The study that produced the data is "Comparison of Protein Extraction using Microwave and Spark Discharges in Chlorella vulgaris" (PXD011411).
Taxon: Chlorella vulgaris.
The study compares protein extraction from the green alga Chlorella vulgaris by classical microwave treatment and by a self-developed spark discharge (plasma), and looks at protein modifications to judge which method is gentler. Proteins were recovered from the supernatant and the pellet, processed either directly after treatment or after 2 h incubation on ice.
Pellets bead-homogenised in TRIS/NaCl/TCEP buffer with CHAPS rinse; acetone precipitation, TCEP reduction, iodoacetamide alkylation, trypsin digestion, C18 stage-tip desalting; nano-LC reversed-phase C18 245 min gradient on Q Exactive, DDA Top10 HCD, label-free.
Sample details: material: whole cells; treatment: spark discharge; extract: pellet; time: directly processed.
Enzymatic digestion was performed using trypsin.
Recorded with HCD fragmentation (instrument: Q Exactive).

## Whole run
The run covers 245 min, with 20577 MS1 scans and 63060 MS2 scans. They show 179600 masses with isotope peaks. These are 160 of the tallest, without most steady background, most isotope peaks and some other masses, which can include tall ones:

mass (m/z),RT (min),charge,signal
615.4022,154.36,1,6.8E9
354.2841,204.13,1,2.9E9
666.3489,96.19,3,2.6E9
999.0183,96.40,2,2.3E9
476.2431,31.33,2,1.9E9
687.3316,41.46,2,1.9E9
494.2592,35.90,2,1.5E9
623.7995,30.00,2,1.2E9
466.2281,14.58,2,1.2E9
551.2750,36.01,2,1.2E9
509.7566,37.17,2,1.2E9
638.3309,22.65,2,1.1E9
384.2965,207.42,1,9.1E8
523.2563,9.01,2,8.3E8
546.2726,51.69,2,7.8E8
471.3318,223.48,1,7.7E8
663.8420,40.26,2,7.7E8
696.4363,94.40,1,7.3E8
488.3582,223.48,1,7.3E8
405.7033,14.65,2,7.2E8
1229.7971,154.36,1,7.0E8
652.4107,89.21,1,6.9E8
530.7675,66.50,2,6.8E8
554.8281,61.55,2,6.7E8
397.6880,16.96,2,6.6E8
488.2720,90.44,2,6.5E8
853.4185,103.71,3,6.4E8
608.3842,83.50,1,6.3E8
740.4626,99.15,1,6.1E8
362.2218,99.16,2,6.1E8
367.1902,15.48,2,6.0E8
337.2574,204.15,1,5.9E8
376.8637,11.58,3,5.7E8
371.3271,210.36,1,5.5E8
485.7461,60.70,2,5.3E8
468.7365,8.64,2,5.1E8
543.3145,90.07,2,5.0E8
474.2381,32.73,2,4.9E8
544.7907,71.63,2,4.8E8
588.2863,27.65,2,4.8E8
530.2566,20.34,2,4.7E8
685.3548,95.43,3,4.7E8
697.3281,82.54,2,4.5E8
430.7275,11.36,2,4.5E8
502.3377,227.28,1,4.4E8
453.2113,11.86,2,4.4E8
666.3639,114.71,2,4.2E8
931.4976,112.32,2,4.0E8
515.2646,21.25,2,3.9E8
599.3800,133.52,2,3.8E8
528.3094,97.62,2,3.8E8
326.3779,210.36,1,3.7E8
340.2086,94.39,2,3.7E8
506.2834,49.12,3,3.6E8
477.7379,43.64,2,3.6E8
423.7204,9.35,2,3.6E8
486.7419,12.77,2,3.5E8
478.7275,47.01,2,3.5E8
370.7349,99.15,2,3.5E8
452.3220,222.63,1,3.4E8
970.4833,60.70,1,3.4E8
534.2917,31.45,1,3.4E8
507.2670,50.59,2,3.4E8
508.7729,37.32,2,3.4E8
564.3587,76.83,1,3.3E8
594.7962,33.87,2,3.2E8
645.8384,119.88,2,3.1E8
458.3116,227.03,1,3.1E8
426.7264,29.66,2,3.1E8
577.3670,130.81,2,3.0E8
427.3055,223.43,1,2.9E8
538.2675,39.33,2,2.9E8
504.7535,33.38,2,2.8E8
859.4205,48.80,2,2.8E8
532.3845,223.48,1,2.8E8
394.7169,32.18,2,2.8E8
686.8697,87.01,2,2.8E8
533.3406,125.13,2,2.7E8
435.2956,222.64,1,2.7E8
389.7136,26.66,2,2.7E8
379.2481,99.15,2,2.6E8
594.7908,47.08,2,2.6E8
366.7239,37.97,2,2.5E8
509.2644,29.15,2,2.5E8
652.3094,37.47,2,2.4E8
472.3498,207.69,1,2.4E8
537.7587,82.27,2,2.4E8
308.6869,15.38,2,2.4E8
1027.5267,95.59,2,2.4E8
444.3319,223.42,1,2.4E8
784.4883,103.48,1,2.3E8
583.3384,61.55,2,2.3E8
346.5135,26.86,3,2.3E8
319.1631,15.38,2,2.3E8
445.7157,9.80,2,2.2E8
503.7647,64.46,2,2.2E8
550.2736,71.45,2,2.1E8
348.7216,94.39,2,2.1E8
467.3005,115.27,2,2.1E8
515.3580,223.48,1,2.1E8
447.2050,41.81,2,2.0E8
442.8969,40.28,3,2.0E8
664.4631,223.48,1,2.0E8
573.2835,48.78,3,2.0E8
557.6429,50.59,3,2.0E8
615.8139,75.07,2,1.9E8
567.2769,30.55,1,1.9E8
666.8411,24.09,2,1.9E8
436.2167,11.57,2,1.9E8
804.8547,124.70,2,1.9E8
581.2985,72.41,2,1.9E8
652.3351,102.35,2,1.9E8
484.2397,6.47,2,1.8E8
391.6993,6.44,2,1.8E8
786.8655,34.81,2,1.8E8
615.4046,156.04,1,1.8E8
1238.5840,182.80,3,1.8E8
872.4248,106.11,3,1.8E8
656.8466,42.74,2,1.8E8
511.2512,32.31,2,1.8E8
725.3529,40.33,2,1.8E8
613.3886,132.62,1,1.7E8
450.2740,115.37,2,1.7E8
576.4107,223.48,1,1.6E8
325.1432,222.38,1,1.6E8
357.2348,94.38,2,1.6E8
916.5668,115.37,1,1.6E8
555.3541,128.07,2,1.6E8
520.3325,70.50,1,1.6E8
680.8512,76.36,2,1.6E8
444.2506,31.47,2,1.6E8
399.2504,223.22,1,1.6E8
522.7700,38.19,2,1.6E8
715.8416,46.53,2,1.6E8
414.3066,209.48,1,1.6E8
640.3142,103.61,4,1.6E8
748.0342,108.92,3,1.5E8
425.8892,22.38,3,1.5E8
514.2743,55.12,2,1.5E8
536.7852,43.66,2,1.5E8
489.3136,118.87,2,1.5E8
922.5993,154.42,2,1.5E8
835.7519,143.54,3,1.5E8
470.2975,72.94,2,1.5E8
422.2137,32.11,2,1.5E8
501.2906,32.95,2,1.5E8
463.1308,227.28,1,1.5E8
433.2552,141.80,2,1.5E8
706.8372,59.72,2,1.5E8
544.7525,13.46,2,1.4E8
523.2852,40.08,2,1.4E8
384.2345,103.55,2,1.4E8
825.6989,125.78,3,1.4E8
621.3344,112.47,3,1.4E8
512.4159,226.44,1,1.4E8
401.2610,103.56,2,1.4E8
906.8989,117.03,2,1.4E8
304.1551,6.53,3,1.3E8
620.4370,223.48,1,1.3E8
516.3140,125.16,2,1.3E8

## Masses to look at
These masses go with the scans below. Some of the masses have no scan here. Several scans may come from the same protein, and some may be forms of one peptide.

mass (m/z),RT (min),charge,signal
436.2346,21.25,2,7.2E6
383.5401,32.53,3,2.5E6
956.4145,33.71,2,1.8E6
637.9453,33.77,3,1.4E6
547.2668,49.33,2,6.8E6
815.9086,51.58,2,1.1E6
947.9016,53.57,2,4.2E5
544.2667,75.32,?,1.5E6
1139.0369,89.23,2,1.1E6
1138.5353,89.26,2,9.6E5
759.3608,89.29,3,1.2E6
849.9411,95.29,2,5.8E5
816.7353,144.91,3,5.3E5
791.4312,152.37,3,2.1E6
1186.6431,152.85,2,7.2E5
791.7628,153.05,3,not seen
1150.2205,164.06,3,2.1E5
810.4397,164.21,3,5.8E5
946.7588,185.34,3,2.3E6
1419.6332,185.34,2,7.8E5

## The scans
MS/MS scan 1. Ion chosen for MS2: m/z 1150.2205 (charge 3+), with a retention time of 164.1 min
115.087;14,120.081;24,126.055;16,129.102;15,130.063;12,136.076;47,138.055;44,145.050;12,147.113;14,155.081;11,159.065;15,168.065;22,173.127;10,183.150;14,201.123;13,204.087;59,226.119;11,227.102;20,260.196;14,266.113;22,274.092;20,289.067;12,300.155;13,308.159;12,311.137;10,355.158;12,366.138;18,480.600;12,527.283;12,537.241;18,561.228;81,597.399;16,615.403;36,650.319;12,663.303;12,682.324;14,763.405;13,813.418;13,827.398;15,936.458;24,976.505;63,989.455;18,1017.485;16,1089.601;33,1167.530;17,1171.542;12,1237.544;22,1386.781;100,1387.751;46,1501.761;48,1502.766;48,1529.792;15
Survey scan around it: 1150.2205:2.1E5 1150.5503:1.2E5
Explained peaks: -
Sequence: no confident match

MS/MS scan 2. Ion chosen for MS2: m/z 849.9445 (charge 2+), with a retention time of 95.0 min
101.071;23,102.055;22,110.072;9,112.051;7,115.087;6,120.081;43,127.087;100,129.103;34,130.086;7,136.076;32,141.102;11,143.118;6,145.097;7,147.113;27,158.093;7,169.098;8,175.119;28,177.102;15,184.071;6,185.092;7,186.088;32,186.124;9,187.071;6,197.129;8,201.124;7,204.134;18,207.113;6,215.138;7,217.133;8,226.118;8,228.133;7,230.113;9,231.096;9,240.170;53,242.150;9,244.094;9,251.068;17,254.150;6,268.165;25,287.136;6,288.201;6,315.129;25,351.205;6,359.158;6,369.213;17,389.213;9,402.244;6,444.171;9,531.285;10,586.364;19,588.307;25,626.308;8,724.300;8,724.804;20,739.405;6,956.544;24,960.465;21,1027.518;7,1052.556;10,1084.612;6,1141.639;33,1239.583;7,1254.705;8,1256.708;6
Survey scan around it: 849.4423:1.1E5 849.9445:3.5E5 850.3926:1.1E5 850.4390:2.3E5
Explained peaks: 175.119 (y1) | 288.201 (y2) | 402.244 (y3) | 586.364 (y5) | 956.544 (y9) | 1084.612 (y10) | 1141.639 (y11) | 1254.705 (y12) | 186.088 (b2) | 315.129 (b3) | 444.171 (b4) | 158.093 (a2) | 287.136 (a3) | 101.071 (Q immonium) | 102.055 (E immonium)
Sequence: NAEELGQGEAIALNLR isolated at M+1
Probability: 99%

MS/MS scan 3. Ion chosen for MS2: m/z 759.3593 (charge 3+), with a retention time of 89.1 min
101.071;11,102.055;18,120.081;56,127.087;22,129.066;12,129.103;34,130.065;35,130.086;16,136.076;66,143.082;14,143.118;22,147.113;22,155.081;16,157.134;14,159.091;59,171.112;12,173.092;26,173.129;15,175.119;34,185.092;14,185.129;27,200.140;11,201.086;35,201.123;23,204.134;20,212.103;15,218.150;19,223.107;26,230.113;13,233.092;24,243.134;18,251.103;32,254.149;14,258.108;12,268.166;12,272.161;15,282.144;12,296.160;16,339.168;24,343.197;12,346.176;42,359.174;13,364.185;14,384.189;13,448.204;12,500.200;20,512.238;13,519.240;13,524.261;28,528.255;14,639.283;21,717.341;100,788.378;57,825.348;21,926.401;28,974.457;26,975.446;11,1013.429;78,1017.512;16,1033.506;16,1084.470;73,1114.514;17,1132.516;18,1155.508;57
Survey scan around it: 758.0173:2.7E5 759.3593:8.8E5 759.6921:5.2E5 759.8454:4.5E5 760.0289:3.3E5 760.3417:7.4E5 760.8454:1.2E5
Explained peaks: 147.113 (y1) | 218.150 (y2) | 448.204 (y4) | 519.240 (y5) | 717.341 (y7) | 359.174 (y7²⁺) | 788.378 (y8) | 974.457 (y9) | 1132.516 (y11) | 201.086 (b2) | 129.103 (y1-H2O) | 130.086 (y1-NH3) | 200.140 (y2-H2O) | 201.123 (y2-NH3) | 1114.514 (y11-H2O) | 296.160 (b3-H2O) | 512.238 (b5-H2O) | 102.055 (a1) | 173.092 (a2) | 212.103 (internal SAA-H2O) | 230.113 (internal SAA) | 500.200 (internal PTADD) | 159.091 (W immonium)
Sequence: EALESAAGATTAAGTWAPTADDAK
Probability: 90%

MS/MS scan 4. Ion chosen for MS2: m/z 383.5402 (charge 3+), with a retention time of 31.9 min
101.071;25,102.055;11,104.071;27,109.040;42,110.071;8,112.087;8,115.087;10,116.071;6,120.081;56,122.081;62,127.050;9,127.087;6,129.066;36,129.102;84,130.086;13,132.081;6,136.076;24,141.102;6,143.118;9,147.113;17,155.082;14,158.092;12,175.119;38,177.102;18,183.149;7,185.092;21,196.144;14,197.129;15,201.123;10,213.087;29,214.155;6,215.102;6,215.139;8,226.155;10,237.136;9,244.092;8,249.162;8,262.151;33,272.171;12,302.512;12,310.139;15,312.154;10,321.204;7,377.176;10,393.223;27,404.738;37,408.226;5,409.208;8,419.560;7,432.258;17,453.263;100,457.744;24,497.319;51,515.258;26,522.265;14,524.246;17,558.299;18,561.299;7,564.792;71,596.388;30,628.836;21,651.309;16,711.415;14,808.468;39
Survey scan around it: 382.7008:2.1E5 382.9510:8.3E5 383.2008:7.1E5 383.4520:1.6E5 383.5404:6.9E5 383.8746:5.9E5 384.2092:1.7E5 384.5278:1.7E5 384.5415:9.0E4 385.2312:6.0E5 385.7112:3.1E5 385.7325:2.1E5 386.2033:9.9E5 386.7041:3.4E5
Explained peaks: 175.119 (y1) | 272.171 (y2) | 497.319 (y4) | 249.162 (y4²⁺) | 596.388 (y5) | 711.415 (y6) | 808.468 (y7) | 404.738 (y7²⁺) | 453.263 (y8²⁺) | 302.512 (y8³⁺) | 129.066 (b2) | 244.092 (b3) | 158.092 (y1-NH3) | 101.071 (a2) | 310.139 (internal DPP) | 312.154 (internal PDV) | 409.208 (internal PPDV) | 112.087 (R-NH3 immonium)
Sequence: AGDPPDVPKPR
Probability: 99%

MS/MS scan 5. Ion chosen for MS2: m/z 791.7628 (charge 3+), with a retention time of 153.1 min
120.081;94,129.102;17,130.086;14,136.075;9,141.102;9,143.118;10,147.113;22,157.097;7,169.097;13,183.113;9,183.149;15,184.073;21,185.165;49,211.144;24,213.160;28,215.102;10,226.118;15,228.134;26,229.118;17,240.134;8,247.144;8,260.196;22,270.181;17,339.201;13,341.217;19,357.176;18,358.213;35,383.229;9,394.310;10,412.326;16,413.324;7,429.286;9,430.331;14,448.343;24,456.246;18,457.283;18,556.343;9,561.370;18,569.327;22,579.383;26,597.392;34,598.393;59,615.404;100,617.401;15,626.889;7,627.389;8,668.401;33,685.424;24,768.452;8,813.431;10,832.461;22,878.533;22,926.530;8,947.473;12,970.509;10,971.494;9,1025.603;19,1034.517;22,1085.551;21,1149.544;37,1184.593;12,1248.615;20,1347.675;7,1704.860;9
Explained peaks: 147.113 (y1) | 260.196 (y2) | 598.393 (y6) | 685.424 (y7) | 832.461 (y8) | 947.473 (y9) | 1034.517 (y10) | 1149.544 (y11) | 1248.615 (y12) | 1347.675 (y13) | 213.160 (b2) | 270.181 (b3) | 341.217 (b4) | 569.327 (b6) | 668.401 (b7) | 878.533 (b9) | 1025.603 (b10) | 129.102 (y1-H2O) | 130.086 (y1-NH3) | 1085.551 (y11-CH4SO) | 185.165 (a2) | 141.102 (internal PA-CO) | 157.097 (internal VG) | 169.097 (internal PA) | 183.149 (internal PL-CO) | 211.144 (internal PL) | 215.102 (internal VD) | 226.118 (internal PAG) | 228.134 (internal VGA) | 229.118 (internal VE) | 247.144 (internal FV) | 339.201 (internal PAGL) | 357.176 (internal GAVE) | 358.213 (internal PLF) | 457.283 (internal VPLF) | 120.081 (F immonium)
Sequence: LVGAVEVPLFVVDSDM(+15.99)SPAGLLK isolated at M+1
Probability: 99%

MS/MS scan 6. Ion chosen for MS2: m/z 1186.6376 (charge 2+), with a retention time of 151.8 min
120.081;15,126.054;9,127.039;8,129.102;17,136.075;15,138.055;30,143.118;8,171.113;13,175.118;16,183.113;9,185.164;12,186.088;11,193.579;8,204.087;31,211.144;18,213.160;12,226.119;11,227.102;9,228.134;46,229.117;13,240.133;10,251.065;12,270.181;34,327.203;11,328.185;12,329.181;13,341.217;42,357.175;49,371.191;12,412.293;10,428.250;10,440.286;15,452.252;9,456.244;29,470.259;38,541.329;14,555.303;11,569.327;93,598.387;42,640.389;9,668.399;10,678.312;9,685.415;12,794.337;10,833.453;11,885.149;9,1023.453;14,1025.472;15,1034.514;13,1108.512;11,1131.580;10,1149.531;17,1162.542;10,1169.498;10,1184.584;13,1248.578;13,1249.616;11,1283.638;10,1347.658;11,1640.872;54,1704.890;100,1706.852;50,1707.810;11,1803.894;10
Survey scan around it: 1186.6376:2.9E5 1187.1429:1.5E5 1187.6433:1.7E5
Explained peaks: 598.387 (y6) | 685.415 (y7) | 1034.514 (y10) | 1149.531 (y11) | 1347.658 (y13) | 1704.890 (y16) | 213.160 (b2) | 270.181 (b3) | 341.217 (b4) | 440.286 (b5) | 569.327 (b6) | 668.399 (b7) | 129.102 (y1-H2O) | 412.293 (y4-H2O) | 1640.872 (y16-CH4SO) | 185.164 (a2) | 541.329 (a6) | 226.119 (internal PAG) | 228.134 (internal VGA) | 327.203 (internal VGAV) | 328.185 (internal VEV) | 357.175 (internal GAVE) | 120.081 (F immonium)
Sequence: LVGAVEVPLFVVDSDM(+15.99)SPAGLLK
Probability: 99%

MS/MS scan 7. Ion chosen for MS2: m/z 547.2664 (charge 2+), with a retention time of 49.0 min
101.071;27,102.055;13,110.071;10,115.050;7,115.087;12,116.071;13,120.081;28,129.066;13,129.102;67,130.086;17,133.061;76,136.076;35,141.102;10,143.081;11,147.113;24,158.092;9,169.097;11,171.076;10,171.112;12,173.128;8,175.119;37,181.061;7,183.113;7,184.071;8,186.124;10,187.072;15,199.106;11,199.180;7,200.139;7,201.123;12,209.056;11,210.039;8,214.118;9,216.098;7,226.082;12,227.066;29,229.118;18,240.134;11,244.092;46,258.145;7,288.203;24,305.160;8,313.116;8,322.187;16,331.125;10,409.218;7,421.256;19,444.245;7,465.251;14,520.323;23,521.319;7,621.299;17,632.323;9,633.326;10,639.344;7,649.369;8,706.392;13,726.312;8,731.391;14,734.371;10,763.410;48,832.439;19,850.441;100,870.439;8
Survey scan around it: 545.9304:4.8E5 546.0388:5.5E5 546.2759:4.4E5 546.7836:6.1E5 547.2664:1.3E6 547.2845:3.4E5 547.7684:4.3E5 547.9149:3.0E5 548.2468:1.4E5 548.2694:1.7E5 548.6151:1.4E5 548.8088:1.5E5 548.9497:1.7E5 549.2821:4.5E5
Explained peaks: 175.119 (y1) | 322.187 (y2) | 421.256 (y3) | 520.323 (y4) | 649.369 (y5) | 706.392 (y6) | 763.410 (y7) | 850.441 (y8) | 244.092 (b2) | 331.125 (b3) | 158.092 (y1-NH3) | 305.160 (y2-NH3) | 832.439 (y8-H2O) | 226.082 (b2-H2O) | 227.066 (b2-NH3) | 313.116 (b3-H2O) | 216.098 (a2) | 101.071 (Q immonium) | 102.055 (E immonium) | 120.081 (F immonium)
Sequence: DQSGGEVVFR
Probability: 99%

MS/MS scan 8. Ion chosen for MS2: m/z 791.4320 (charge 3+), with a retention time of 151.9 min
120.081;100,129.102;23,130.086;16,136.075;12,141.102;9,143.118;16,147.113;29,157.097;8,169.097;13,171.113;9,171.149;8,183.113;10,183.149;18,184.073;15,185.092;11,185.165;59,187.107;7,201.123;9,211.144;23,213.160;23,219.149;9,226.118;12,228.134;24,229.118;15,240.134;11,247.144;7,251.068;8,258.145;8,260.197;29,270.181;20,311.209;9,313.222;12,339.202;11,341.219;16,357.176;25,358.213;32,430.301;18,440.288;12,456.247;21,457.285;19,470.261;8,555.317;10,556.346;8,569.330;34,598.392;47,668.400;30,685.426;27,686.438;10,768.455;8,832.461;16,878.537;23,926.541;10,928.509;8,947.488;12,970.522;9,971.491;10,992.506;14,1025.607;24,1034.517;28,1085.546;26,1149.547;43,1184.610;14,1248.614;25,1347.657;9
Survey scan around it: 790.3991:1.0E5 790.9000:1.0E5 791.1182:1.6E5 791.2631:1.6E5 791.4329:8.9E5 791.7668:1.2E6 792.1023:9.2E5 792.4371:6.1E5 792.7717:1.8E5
The same neutral mass as scan 6, in a different charge state and at about the same time. Shared peaks include that scan's b4, b5, b6, b7, y6, y7, y10 and y11.
Explained peaks: 147.113 (y1) | 260.197 (y2) | 430.301 (y4) | 598.392 (y6) | 685.426 (y7) | 832.461 (y8) | 947.488 (y9) | 1034.517 (y10) | 1149.547 (y11) | 1248.614 (y12) | 213.160 (b2) | 270.181 (b3) | 341.219 (b4) | 440.288 (b5) | 569.330 (b6) | 668.400 (b7) | 878.537 (b9) | 1025.607 (b10) | 129.102 (y1-H2O) | 130.086 (y1-NH3) | 970.522 (y10-CH4SO) | 1085.546 (y11-CH4SO) | 1184.610 (y12-CH4SO) | 185.165 (a2) | 313.222 (a4) | 141.102 (internal PA-CO) | 143.118 (internal AV-CO) | 157.097 (internal VG) | 169.097 (internal PA) | 171.113 (internal AV) | 183.149 (internal PL-CO) | 185.092 (internal SP) | 201.123 (internal VE-CO) | 211.144 (internal PL) | 219.149 (internal FV-CO) | 226.118 (internal PAG) | 228.134 (internal VGA) | 229.118 (internal VE) | 247.144 (internal FV) | 339.202 (internal PAGL) | 357.176 (internal GAVE) | 358.213 (internal PLF) | 556.346 (internal PLFVV) | 120.081 (F immonium)
Sequence: LVGAVEVPLFVVDSDM(+15.99)SPAGLLK
Probability: 99%

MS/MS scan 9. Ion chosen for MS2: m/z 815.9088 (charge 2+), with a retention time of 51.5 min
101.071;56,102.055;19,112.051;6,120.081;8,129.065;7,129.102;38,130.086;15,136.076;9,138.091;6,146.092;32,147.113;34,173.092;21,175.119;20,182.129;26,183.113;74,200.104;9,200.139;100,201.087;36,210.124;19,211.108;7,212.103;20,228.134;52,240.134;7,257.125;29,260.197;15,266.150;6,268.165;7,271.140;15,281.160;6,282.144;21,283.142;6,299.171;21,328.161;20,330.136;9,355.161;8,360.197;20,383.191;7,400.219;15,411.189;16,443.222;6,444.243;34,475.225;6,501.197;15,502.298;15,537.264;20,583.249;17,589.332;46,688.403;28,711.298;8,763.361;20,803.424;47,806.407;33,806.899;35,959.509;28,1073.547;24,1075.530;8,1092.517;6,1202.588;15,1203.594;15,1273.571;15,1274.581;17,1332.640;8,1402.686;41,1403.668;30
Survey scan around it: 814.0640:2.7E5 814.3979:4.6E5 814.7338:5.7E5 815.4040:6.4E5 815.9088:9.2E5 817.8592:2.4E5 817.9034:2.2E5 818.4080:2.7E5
Explained peaks: 147.113 (y1) | 260.197 (y2) | 502.298 (y4) | 589.332 (y5) | 688.403 (y6) | 803.424 (y7) | 959.509 (y9) | 1073.547 (y10) | 1202.588 (y11) | 1402.686 (y13) | 228.134 (b2) | 299.171 (b3) | 129.102 (y1-H2O) | 130.086 (y1-NH3) | 210.124 (b2-H2O) | 211.108 (b2-NH3) | 281.160 (b3-H2O) | 282.144 (b3-NH3) | 411.189 (b4-NH3) | 711.298 (b7-NH3) | 101.071 (a1) | 200.139 (a2) | 806.407 (precursor-H2O²⁺) | 806.899 (precursor-NH3²⁺) | 173.092 (internal AE-CO) | 201.087 (internal AE) | 271.140 (internal NGV) | 443.222 (internal SNQI) | 102.055 (E immonium) | 1203.594 (y11 isotope)
Sequence: QVAEENGVDVSNQIK isolated at M+1
Probability: 99%

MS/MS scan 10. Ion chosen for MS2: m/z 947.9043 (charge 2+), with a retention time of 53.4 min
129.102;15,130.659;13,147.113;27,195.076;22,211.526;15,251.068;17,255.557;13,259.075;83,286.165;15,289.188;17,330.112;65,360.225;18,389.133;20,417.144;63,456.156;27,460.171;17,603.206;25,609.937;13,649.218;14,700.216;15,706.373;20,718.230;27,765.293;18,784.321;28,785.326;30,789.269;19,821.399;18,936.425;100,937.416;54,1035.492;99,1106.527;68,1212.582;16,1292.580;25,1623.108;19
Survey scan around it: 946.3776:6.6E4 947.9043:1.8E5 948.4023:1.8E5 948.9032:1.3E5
Explained peaks: 147.113 (y1) | 289.188 (y3) | 360.225 (y4) | 706.373 (y8) | 821.399 (y9) | 936.425 (y10) | 1035.492 (y11) | 1106.527 (y12) | 1292.580 (y14) | 259.075 (b2) | 330.112 (b3) | 417.144 (b4) | 603.206 (b6) | 718.230 (b7) | 789.269 (b8) | 129.102 (y1-H2O) | 195.076 (b2-CH4SO) | 456.156 (b5-H2O) | 700.216 (b7-H2O) | 389.133 (internal SGED)
Sequence: (-17.03)-QM(+15.99)ASGEDAAVDDSSTAAAAK
Probability: 99%

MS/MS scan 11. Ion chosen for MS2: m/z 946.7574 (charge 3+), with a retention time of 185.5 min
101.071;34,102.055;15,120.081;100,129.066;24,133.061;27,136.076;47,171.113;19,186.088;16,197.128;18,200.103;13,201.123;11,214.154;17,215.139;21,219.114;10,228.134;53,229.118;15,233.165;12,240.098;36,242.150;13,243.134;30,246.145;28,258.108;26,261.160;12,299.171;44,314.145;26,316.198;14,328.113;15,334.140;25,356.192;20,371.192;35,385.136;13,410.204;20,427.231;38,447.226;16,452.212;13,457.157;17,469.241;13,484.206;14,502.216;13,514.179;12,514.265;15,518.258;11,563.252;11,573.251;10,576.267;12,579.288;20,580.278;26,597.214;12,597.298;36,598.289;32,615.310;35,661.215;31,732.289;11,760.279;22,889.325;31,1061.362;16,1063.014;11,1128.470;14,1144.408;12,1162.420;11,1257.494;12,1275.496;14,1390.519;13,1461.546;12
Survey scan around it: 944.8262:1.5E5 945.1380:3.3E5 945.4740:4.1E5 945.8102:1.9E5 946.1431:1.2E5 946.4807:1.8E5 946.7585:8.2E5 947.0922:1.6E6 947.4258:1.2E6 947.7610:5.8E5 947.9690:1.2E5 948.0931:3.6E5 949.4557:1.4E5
Explained peaks: 133.061 (y2) | 246.145 (y3) | 228.134 (b2) | 299.171 (b3) | 427.231 (b4) | 514.265 (b5) | 615.310 (b6) | 1128.470 (b11) | 356.192 (y4-H2O) | 410.204 (b4-NH3) | 597.298 (b6-H2O) | 598.289 (b6-NH3) | 1257.494 (b12-H2O) | 314.145 (internal NAQ) | 328.113 (internal PDD) | 334.140 (internal DAF) | 371.192 (internal LEQ) | 447.226 (internal IDAF) | 457.157 (internal PDDE) | 514.179 (internal PDDEG) | 518.258 (internal FLEQ) | 661.215 (internal PDDEGM(+15.99)) | 101.071 (Q immonium) | 102.055 (E immonium) | 120.081 (F immonium)
Sequence: INAQSTPDDEGM(+15.99)VEGDTIDAFLEQIGG
Probability: 90%

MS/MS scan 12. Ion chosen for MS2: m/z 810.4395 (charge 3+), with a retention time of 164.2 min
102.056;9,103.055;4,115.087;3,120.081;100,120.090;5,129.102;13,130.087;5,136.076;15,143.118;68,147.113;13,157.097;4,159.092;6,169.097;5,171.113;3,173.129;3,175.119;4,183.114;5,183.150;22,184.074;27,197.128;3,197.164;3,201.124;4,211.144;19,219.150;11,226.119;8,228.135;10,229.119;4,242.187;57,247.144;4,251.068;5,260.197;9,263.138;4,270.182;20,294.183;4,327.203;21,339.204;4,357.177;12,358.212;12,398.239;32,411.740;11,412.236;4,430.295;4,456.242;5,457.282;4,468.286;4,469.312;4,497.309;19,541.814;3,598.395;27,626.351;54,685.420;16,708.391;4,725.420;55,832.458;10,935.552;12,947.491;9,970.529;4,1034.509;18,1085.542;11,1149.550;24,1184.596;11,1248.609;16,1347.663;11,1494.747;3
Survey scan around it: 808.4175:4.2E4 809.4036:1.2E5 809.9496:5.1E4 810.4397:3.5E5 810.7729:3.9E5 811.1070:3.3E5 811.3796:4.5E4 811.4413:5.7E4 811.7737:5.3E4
Against scan 8, this peptide measures about 57.02 Da heavier. The peaks in common include scan 8's y4, y6, y7, y8, y9, y10, y11 and y12. Shifted by that mass: that scan's b2 to 270.182, b3 to 327.203, b4 to 398.239, b5 to 497.309, b6 to 626.351.
Explained peaks: 147.113 (y1) | 260.197 (y2) | 430.295 (y4) | 598.395 (y6) | 685.420 (y7) | 832.458 (y8) | 947.491 (y9) | 1034.509 (y10) | 1149.550 (y11) | 1248.609 (y12) | 1494.747 (y14) | 171.113 (b1) | 270.182 (b2) | 327.203 (b3) | 398.239 (b4) | 497.309 (b5) | 626.351 (b6) | 725.420 (b7) | 935.552 (b9) | 129.102 (y1-H2O) | 130.087 (y1-NH3) | 1085.542 (y11-CH4SO) | 143.118 (a1) | 242.187 (a2) | 469.312 (a5) | 157.097 (internal VG) | 169.097 (internal PA) | 183.150 (internal PL-CO) | 197.128 (internal VP) | 201.124 (internal VE-CO) | 211.144 (internal PL) | 219.150 (internal FV-CO) | 226.119 (internal PAG) | 228.135 (internal VGA) | 229.119 (internal VE) | 247.144 (internal FV) | 339.204 (internal PAGL) | 357.177 (internal GAVE) | 358.212 (internal PLF) | 457.282 (internal VPLF) | 102.056 (E immonium) | 120.081 (F immonium)
Sequence: (+57.02)-LVGAVEVPLFVVDSDM(+15.99)SPAGLLK
Probability: 90%

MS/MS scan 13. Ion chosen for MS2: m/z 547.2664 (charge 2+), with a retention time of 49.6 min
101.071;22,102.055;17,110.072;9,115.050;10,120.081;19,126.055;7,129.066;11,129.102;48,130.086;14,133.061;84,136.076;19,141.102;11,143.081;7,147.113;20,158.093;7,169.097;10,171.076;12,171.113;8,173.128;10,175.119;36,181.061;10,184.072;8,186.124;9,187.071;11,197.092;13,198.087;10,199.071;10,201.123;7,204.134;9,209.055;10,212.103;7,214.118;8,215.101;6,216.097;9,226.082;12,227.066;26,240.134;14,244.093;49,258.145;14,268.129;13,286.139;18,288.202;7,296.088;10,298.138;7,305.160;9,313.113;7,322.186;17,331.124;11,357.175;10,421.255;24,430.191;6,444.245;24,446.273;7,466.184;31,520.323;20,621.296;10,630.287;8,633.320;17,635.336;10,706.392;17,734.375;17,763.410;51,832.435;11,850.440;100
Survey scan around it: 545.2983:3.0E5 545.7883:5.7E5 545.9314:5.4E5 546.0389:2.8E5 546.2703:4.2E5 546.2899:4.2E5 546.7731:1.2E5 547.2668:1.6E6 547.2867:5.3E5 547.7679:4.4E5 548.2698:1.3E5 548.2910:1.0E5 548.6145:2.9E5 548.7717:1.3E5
Same precursor as scan 7. Shared peaks include scan 7's b3, y1, y2, y3, y4, y6, y7 and y8.
Explained peaks: 175.119 (y1) | 322.186 (y2) | 421.255 (y3) | 520.323 (y4) | 706.392 (y6) | 763.410 (y7) | 850.440 (y8) | 244.093 (b2) | 331.124 (b3) | 158.093 (y1-NH3) | 305.160 (y2-NH3) | 832.435 (y8-H2O) | 226.082 (b2-H2O) | 227.066 (b2-NH3) | 313.113 (b3-H2O) | 216.097 (a2) | 268.129 (internal GEV-H2O) | 286.139 (internal GEV) | 101.071 (Q immonium) | 102.055 (E immonium) | 120.081 (F immonium)
Sequence: DQSGGEVVFR
Probability: 99%

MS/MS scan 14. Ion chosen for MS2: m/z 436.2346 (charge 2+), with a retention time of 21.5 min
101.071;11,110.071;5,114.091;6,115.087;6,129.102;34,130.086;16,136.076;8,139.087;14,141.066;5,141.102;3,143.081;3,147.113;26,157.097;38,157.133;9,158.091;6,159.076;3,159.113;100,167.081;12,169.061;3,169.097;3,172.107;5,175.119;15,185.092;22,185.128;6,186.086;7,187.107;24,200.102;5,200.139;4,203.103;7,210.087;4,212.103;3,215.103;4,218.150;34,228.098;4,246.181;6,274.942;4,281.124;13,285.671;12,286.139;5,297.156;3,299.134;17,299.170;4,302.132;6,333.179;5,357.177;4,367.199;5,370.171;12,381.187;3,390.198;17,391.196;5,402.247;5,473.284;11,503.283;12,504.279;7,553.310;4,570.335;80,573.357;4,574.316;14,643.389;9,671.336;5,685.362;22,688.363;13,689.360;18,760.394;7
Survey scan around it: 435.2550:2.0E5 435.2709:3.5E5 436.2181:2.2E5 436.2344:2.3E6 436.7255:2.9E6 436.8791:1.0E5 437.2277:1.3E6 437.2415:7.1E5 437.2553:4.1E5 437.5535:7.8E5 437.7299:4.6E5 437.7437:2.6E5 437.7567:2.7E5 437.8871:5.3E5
Explained peaks: 175.119 (y1) | 402.247 (y3) | 473.284 (y4) | 570.335 (y5) | 285.671 (y5²⁺) | 685.362 (y6) | 187.107 (b2) | 302.132 (b3) | 158.091 (y1-NH3) | 553.310 (y5-NH3) | 169.097 (b2-H2O) | 159.113 (a2) | 297.156 (internal PAQ) | 299.170 (internal AQV) | 101.071 (Q immonium)
Sequence: SVDPAQVR
Probability: 99%

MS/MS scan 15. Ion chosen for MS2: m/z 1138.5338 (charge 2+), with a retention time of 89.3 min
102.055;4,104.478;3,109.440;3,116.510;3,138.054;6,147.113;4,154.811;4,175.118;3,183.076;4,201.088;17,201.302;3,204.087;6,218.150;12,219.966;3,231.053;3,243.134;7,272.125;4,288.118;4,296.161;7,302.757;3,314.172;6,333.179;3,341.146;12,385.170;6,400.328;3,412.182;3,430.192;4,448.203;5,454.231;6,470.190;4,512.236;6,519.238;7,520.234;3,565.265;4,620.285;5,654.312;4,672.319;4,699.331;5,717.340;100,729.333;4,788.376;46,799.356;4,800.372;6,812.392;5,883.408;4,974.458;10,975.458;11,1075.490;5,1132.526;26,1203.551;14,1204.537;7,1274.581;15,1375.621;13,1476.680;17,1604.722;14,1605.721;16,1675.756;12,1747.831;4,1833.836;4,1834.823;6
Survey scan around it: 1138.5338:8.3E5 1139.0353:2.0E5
Same neutral mass as scan 3, at another charge and at about the same time. The peaks in common include scan 3's y1, y2, y4, y5, y7, y8, y9 and y11.
Explained peaks: 147.113 (y1) | 218.150 (y2) | 333.179 (y3) | 448.203 (y4) | 519.238 (y5) | 620.285 (y6) | 717.340 (y7) | 788.376 (y8) | 974.458 (y9) | 1075.490 (y10) | 1132.526 (y11) | 1203.551 (y12) | 1274.581 (y13) | 1375.621 (y14) | 1476.680 (y15) | 1833.836 (y20) | 201.088 (b2) | 314.172 (b3) | 672.319 (b7) | 729.333 (b8) | 800.372 (b9) | 430.192 (y4-H2O) | 699.331 (y7-H2O) | 183.076 (b2-H2O) | 296.161 (b3-H2O) | 512.236 (b5-H2O) | 654.312 (b7-H2O) | 883.408 (b10-H2O) | 102.055 (a1) | 243.134 (internal LE) | 288.118 (internal ESA) | 385.170 (internal PTAD) | 975.458 (y9 isotope)
Sequence: EALESAAGATTAAGTWAPTADDAK
Probability: 99%

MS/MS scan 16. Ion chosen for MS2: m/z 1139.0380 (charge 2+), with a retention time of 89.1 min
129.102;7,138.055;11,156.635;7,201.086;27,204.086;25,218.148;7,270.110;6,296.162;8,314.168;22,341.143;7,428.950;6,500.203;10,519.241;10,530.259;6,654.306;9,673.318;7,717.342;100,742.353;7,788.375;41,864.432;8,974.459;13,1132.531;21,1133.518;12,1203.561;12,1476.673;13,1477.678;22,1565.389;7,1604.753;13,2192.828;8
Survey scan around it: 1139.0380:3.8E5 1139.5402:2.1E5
Explained peaks: 218.148 (y2) | 519.241 (y5) | 717.342 (y7) | 788.375 (y8) | 974.459 (y9) | 1132.531 (y11) | 1203.561 (y12) | 1476.673 (y15) | 1604.753 (y17) | 201.086 (b2) | 314.168 (b3) | 129.102 (y1-H2O) | 296.162 (b3-H2O) | 654.306 (b7-H2O) | 1477.678 (y15 isotope)
Sequence: EALESAAGATTAAGTWAPTADDAK isolated at M+1
Probability: 90%

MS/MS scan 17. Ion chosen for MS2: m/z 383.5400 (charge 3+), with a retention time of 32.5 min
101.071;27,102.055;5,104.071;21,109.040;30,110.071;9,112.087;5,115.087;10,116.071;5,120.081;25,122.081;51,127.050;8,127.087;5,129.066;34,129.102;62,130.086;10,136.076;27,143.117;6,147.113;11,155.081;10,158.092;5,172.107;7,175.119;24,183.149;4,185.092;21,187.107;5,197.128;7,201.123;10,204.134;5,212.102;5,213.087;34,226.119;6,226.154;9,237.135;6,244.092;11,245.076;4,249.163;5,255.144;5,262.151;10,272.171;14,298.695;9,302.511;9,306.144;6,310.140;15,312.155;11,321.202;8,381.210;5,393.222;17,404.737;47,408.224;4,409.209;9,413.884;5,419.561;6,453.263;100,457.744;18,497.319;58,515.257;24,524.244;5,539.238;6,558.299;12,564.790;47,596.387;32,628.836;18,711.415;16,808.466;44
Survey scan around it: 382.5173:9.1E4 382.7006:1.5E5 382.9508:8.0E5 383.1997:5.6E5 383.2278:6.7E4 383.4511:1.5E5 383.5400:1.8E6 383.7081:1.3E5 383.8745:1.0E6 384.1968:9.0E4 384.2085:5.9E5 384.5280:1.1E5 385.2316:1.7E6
Same precursor as scan 4. Recurring here: scan 4's y4, y4²⁺, y5, y6, y7, y7²⁺, y8²⁺ and y8³⁺.
Explained peaks: 175.119 (y1) | 272.171 (y2) | 497.319 (y4) | 249.163 (y4²⁺) | 596.387 (y5) | 298.695 (y5²⁺) | 711.415 (y6) | 808.466 (y7) | 404.737 (y7²⁺) | 453.263 (y8²⁺) | 302.511 (y8³⁺) | 129.066 (b2) | 244.092 (b3) | 158.092 (y1-NH3) | 255.144 (y2-NH3) | 101.071 (a2) | 310.140 (internal DPP) | 312.155 (internal PDV) | 409.209 (internal PPDV) | 112.087 (R-NH3 immonium)
Sequence: AGDPPDVPKPR
Probability: 99%

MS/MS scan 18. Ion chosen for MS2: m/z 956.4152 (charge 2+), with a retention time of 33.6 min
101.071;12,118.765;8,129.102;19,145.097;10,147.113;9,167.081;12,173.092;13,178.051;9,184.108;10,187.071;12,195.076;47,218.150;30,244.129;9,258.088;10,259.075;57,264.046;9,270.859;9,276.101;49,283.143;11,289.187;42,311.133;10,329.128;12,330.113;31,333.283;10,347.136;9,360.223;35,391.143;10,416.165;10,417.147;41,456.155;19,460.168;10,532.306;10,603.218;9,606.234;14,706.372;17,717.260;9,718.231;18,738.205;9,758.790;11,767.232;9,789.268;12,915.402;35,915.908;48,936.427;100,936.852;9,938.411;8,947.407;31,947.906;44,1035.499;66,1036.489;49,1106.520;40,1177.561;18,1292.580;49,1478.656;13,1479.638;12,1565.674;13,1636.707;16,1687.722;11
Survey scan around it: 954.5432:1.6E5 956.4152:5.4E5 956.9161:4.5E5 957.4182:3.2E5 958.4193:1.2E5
Compared with scan 10, this peptide measures about 17.02 Da heavier. Shared peaks include that scan's y1, y3, y4, y8, y10, y11, y12 and y14. Shifted by that mass: that scan's b2 to 276.101, b3 to 347.136.
Explained peaks: 147.113 (y1) | 218.150 (y2) | 289.187 (y3) | 360.223 (y4) | 532.306 (y6) | 706.372 (y8) | 936.427 (y10) | 1035.499 (y11) | 1106.520 (y12) | 1177.561 (y13) | 1292.580 (y14) | 1478.656 (y16) | 1565.674 (y17) | 1636.707 (y18) | 276.101 (b2) | 347.136 (b3) | 129.102 (y1-H2O) | 258.088 (b2-H2O) | 259.075 (b2-NH3) | 329.128 (b3-H2O) | 330.113 (b3-NH3) | 416.165 (b4-H2O) | 417.147 (b4-NH3) | 603.218 (b6-NH3) | 717.260 (b7-H2O) | 718.231 (b7-NH3) | 789.268 (b8-NH3) | 101.071 (a1) | 947.407 (precursor-H2O²⁺) | 947.906 (precursor-NH3²⁺) | 145.097 (internal TA-CO) | 173.092 (internal TA) | 187.071 (internal GE) | 244.129 (internal TAA) | 391.143 (internal DSST)
Sequence: QM(+15.99)ASGEDAAVDDSSTAAAAK
Probability: 99%

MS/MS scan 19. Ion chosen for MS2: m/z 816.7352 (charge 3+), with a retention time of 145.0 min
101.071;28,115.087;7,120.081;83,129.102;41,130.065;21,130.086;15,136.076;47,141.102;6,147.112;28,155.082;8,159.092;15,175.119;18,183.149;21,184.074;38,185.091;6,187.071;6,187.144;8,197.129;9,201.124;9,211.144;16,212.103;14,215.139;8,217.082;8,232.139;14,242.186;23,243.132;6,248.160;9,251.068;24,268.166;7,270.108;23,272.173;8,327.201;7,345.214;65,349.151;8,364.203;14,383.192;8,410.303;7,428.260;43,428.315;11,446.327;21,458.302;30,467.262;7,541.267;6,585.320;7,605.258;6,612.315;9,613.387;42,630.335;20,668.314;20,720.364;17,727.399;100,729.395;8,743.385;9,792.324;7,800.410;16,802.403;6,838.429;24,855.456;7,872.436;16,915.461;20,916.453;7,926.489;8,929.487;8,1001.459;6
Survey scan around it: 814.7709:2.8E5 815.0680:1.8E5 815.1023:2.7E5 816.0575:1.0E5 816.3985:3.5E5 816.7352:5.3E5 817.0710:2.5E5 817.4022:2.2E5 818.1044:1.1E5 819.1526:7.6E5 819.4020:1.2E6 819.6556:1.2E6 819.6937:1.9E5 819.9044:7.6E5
Explained peaks: 147.112 (y1) | 248.160 (y2) | 345.214 (y3) | 458.302 (y4) | 727.399 (y7) | 364.203 (y7²⁺) | 855.456 (y8) | 926.489 (y9) | 349.151 (b4) | 929.487 (b9) | 129.102 (y1-H2O) | 130.086 (y1-NH3) | 327.201 (y3-H2O) | 838.429 (y8-NH3) | 612.315 (b7-H2O) | 101.071 (a2) | 155.082 (internal GP) | 183.149 (internal PL-CO) | 211.144 (internal PL) | 217.082 (internal DT) | 268.166 (internal GPL) | 270.108 (internal PGD) | 383.192 (internal PGDL) | 120.081 (F immonium) | 136.076 (Y immonium) | 159.092 (W immonium)
Sequence: AGYGPLAWIN(+0.98)GGFDTAQPGDLPTK isolated at M+1
Probability: 90%

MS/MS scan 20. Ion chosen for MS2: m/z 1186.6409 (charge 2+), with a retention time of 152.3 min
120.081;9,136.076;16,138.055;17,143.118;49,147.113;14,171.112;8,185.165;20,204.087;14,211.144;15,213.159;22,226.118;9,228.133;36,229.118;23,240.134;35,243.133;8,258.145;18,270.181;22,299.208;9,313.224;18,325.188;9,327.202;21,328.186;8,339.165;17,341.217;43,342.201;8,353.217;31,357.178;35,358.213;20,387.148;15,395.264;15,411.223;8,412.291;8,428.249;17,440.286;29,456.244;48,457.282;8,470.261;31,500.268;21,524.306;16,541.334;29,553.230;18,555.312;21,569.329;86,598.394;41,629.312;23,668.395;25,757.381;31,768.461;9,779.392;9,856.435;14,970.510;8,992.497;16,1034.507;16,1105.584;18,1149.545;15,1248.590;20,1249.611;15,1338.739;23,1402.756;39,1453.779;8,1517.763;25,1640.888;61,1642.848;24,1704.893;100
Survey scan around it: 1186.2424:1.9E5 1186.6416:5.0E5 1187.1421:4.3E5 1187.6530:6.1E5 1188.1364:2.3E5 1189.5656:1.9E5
Same precursor as scan 6. Recurring here: scan 6's b4, b5, b6, b7, y6, y10, y11 and y16.
Explained peaks: 147.113 (y1) | 598.394 (y6) | 1034.507 (y10) | 1149.545 (y11) | 1704.893 (y16) | 213.159 (b2) | 270.181 (b3) | 341.217 (b4) | 440.286 (b5) | 569.329 (b6) | 668.395 (b7) | 412.291 (y4-H2O) | 768.461 (y8-CH4SO) | 1640.888 (y16-CH4SO) | 185.165 (a2) | 313.224 (a4) | 541.334 (a6) | 226.118 (internal PAG) | 228.133 (internal VGA) | 327.202 (internal VGAV) | 328.186 (internal VEV) | 357.178 (internal GAVE) | 358.213 (internal PLF) | 457.282 (internal VPLF) | 120.081 (F immonium)
Sequence: LVGAVEVPLFVVDSDM(+15.99)SPAGLLK
Probability: 99%

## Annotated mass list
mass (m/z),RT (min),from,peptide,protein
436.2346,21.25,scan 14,SVDPAQVR,Small ubiquitin-related modifier (A0A9D4TXS7)
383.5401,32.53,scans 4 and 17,AGDPPDVPKPR,acetyl-CoA carboxytransferase (A0A9D4YXV7)
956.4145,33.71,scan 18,QM(+15.99)ASGEDAAVDDSSTAAAAK,acetyl-CoA carboxytransferase (A0A9D4YXV7)
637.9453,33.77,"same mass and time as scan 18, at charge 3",QM(+15.99)ASGEDAAVDDSSTAAAAK,acetyl-CoA carboxytransferase (A0A9D4YXV7)
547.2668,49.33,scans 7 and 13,DQSGGEVVFR,Small ubiquitin-related modifier (A0A9D4TXS7)
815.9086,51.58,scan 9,QVAEENGVDVSNQIK isolated at M+1,acetyl-CoA carboxytransferase (A0A9D4YXV7)
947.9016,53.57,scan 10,(-17.03)-QM(+15.99)ASGEDAAVDDSSTAAAAK,acetyl-CoA carboxytransferase (A0A9D4YXV7)
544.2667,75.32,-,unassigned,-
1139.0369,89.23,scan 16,EALESAAGATTAAGTWAPTADDAK isolated at M+1,acetyl-CoA carboxytransferase (A0A9D4YXV7)
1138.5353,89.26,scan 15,EALESAAGATTAAGTWAPTADDAK,acetyl-CoA carboxytransferase (A0A9D4YXV7)
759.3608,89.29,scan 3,EALESAAGATTAAGTWAPTADDAK,acetyl-CoA carboxytransferase (A0A9D4YXV7)
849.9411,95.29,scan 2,NAEELGQGEAIALNLR isolated at M+1,acetyl-CoA carboxytransferase (A0A9D4YXV7)
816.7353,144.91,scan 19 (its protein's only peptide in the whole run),AGYGPLAWIN(+0.98)GGFDTAQPGDLPTK isolated at M+1,Rhodanese domain-containing protein (A0A9D4TU71) (rests on one peptide)
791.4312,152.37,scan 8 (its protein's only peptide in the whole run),LVGAVEVPLFVVDSDM(+15.99)SPAGLLK,Rhodanese domain-containing protein (A0A9D4TU71) (rests on one peptide)
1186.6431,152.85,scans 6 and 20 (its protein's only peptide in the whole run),LVGAVEVPLFVVDSDM(+15.99)SPAGLLK,Rhodanese domain-containing protein (A0A9D4TU71) (rests on one peptide)
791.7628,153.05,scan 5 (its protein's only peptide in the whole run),LVGAVEVPLFVVDSDM(+15.99)SPAGLLK isolated at M+1,Rhodanese domain-containing protein (A0A9D4TU71) (rests on one peptide)
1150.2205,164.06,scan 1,unassigned,-
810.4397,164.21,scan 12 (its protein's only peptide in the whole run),(+57.02)-LVGAVEVPLFVVDSDM(+15.99)SPAGLLK,Rhodanese domain-containing protein (A0A9D4TU71) (rests on one peptide)
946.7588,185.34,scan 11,INAQSTPDDEGM(+15.99)VEGDTIDAFLEQIGG,Small ubiquitin-related modifier (A0A9D4TXS7)
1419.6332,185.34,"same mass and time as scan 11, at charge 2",INAQSTPDDEGM(+15.99)VEGDTIDAFLEQIGG,Small ubiquitin-related modifier (A0A9D4TXS7)

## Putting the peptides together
- Scans 2, 3, 4, 9, 10, 15, 16, 17 and 18: 5 peptides of acetyl-CoA carboxytransferase (D9Q98_004387, A0A9D4YXV7). These scans cover residues 55-65, 113-127, 257-272, 420-443 and 493-512 of its 527 residues.
- Scans 5, 6, 8, 12, 19 and 20: 2 peptides of Rhodanese domain-containing protein (D9Q98_002938, A0A9D4TU71). These scans cover residues 98-120 and 177-200 of its 272 residues.
- Scans 7, 11, 13 and 14: 3 peptides of Small ubiquitin-related modifier (D9Q98_005939, A0A9D4TXS7). These scans cover residues 30-39, 58-65 and 73-99 of its 108 residues.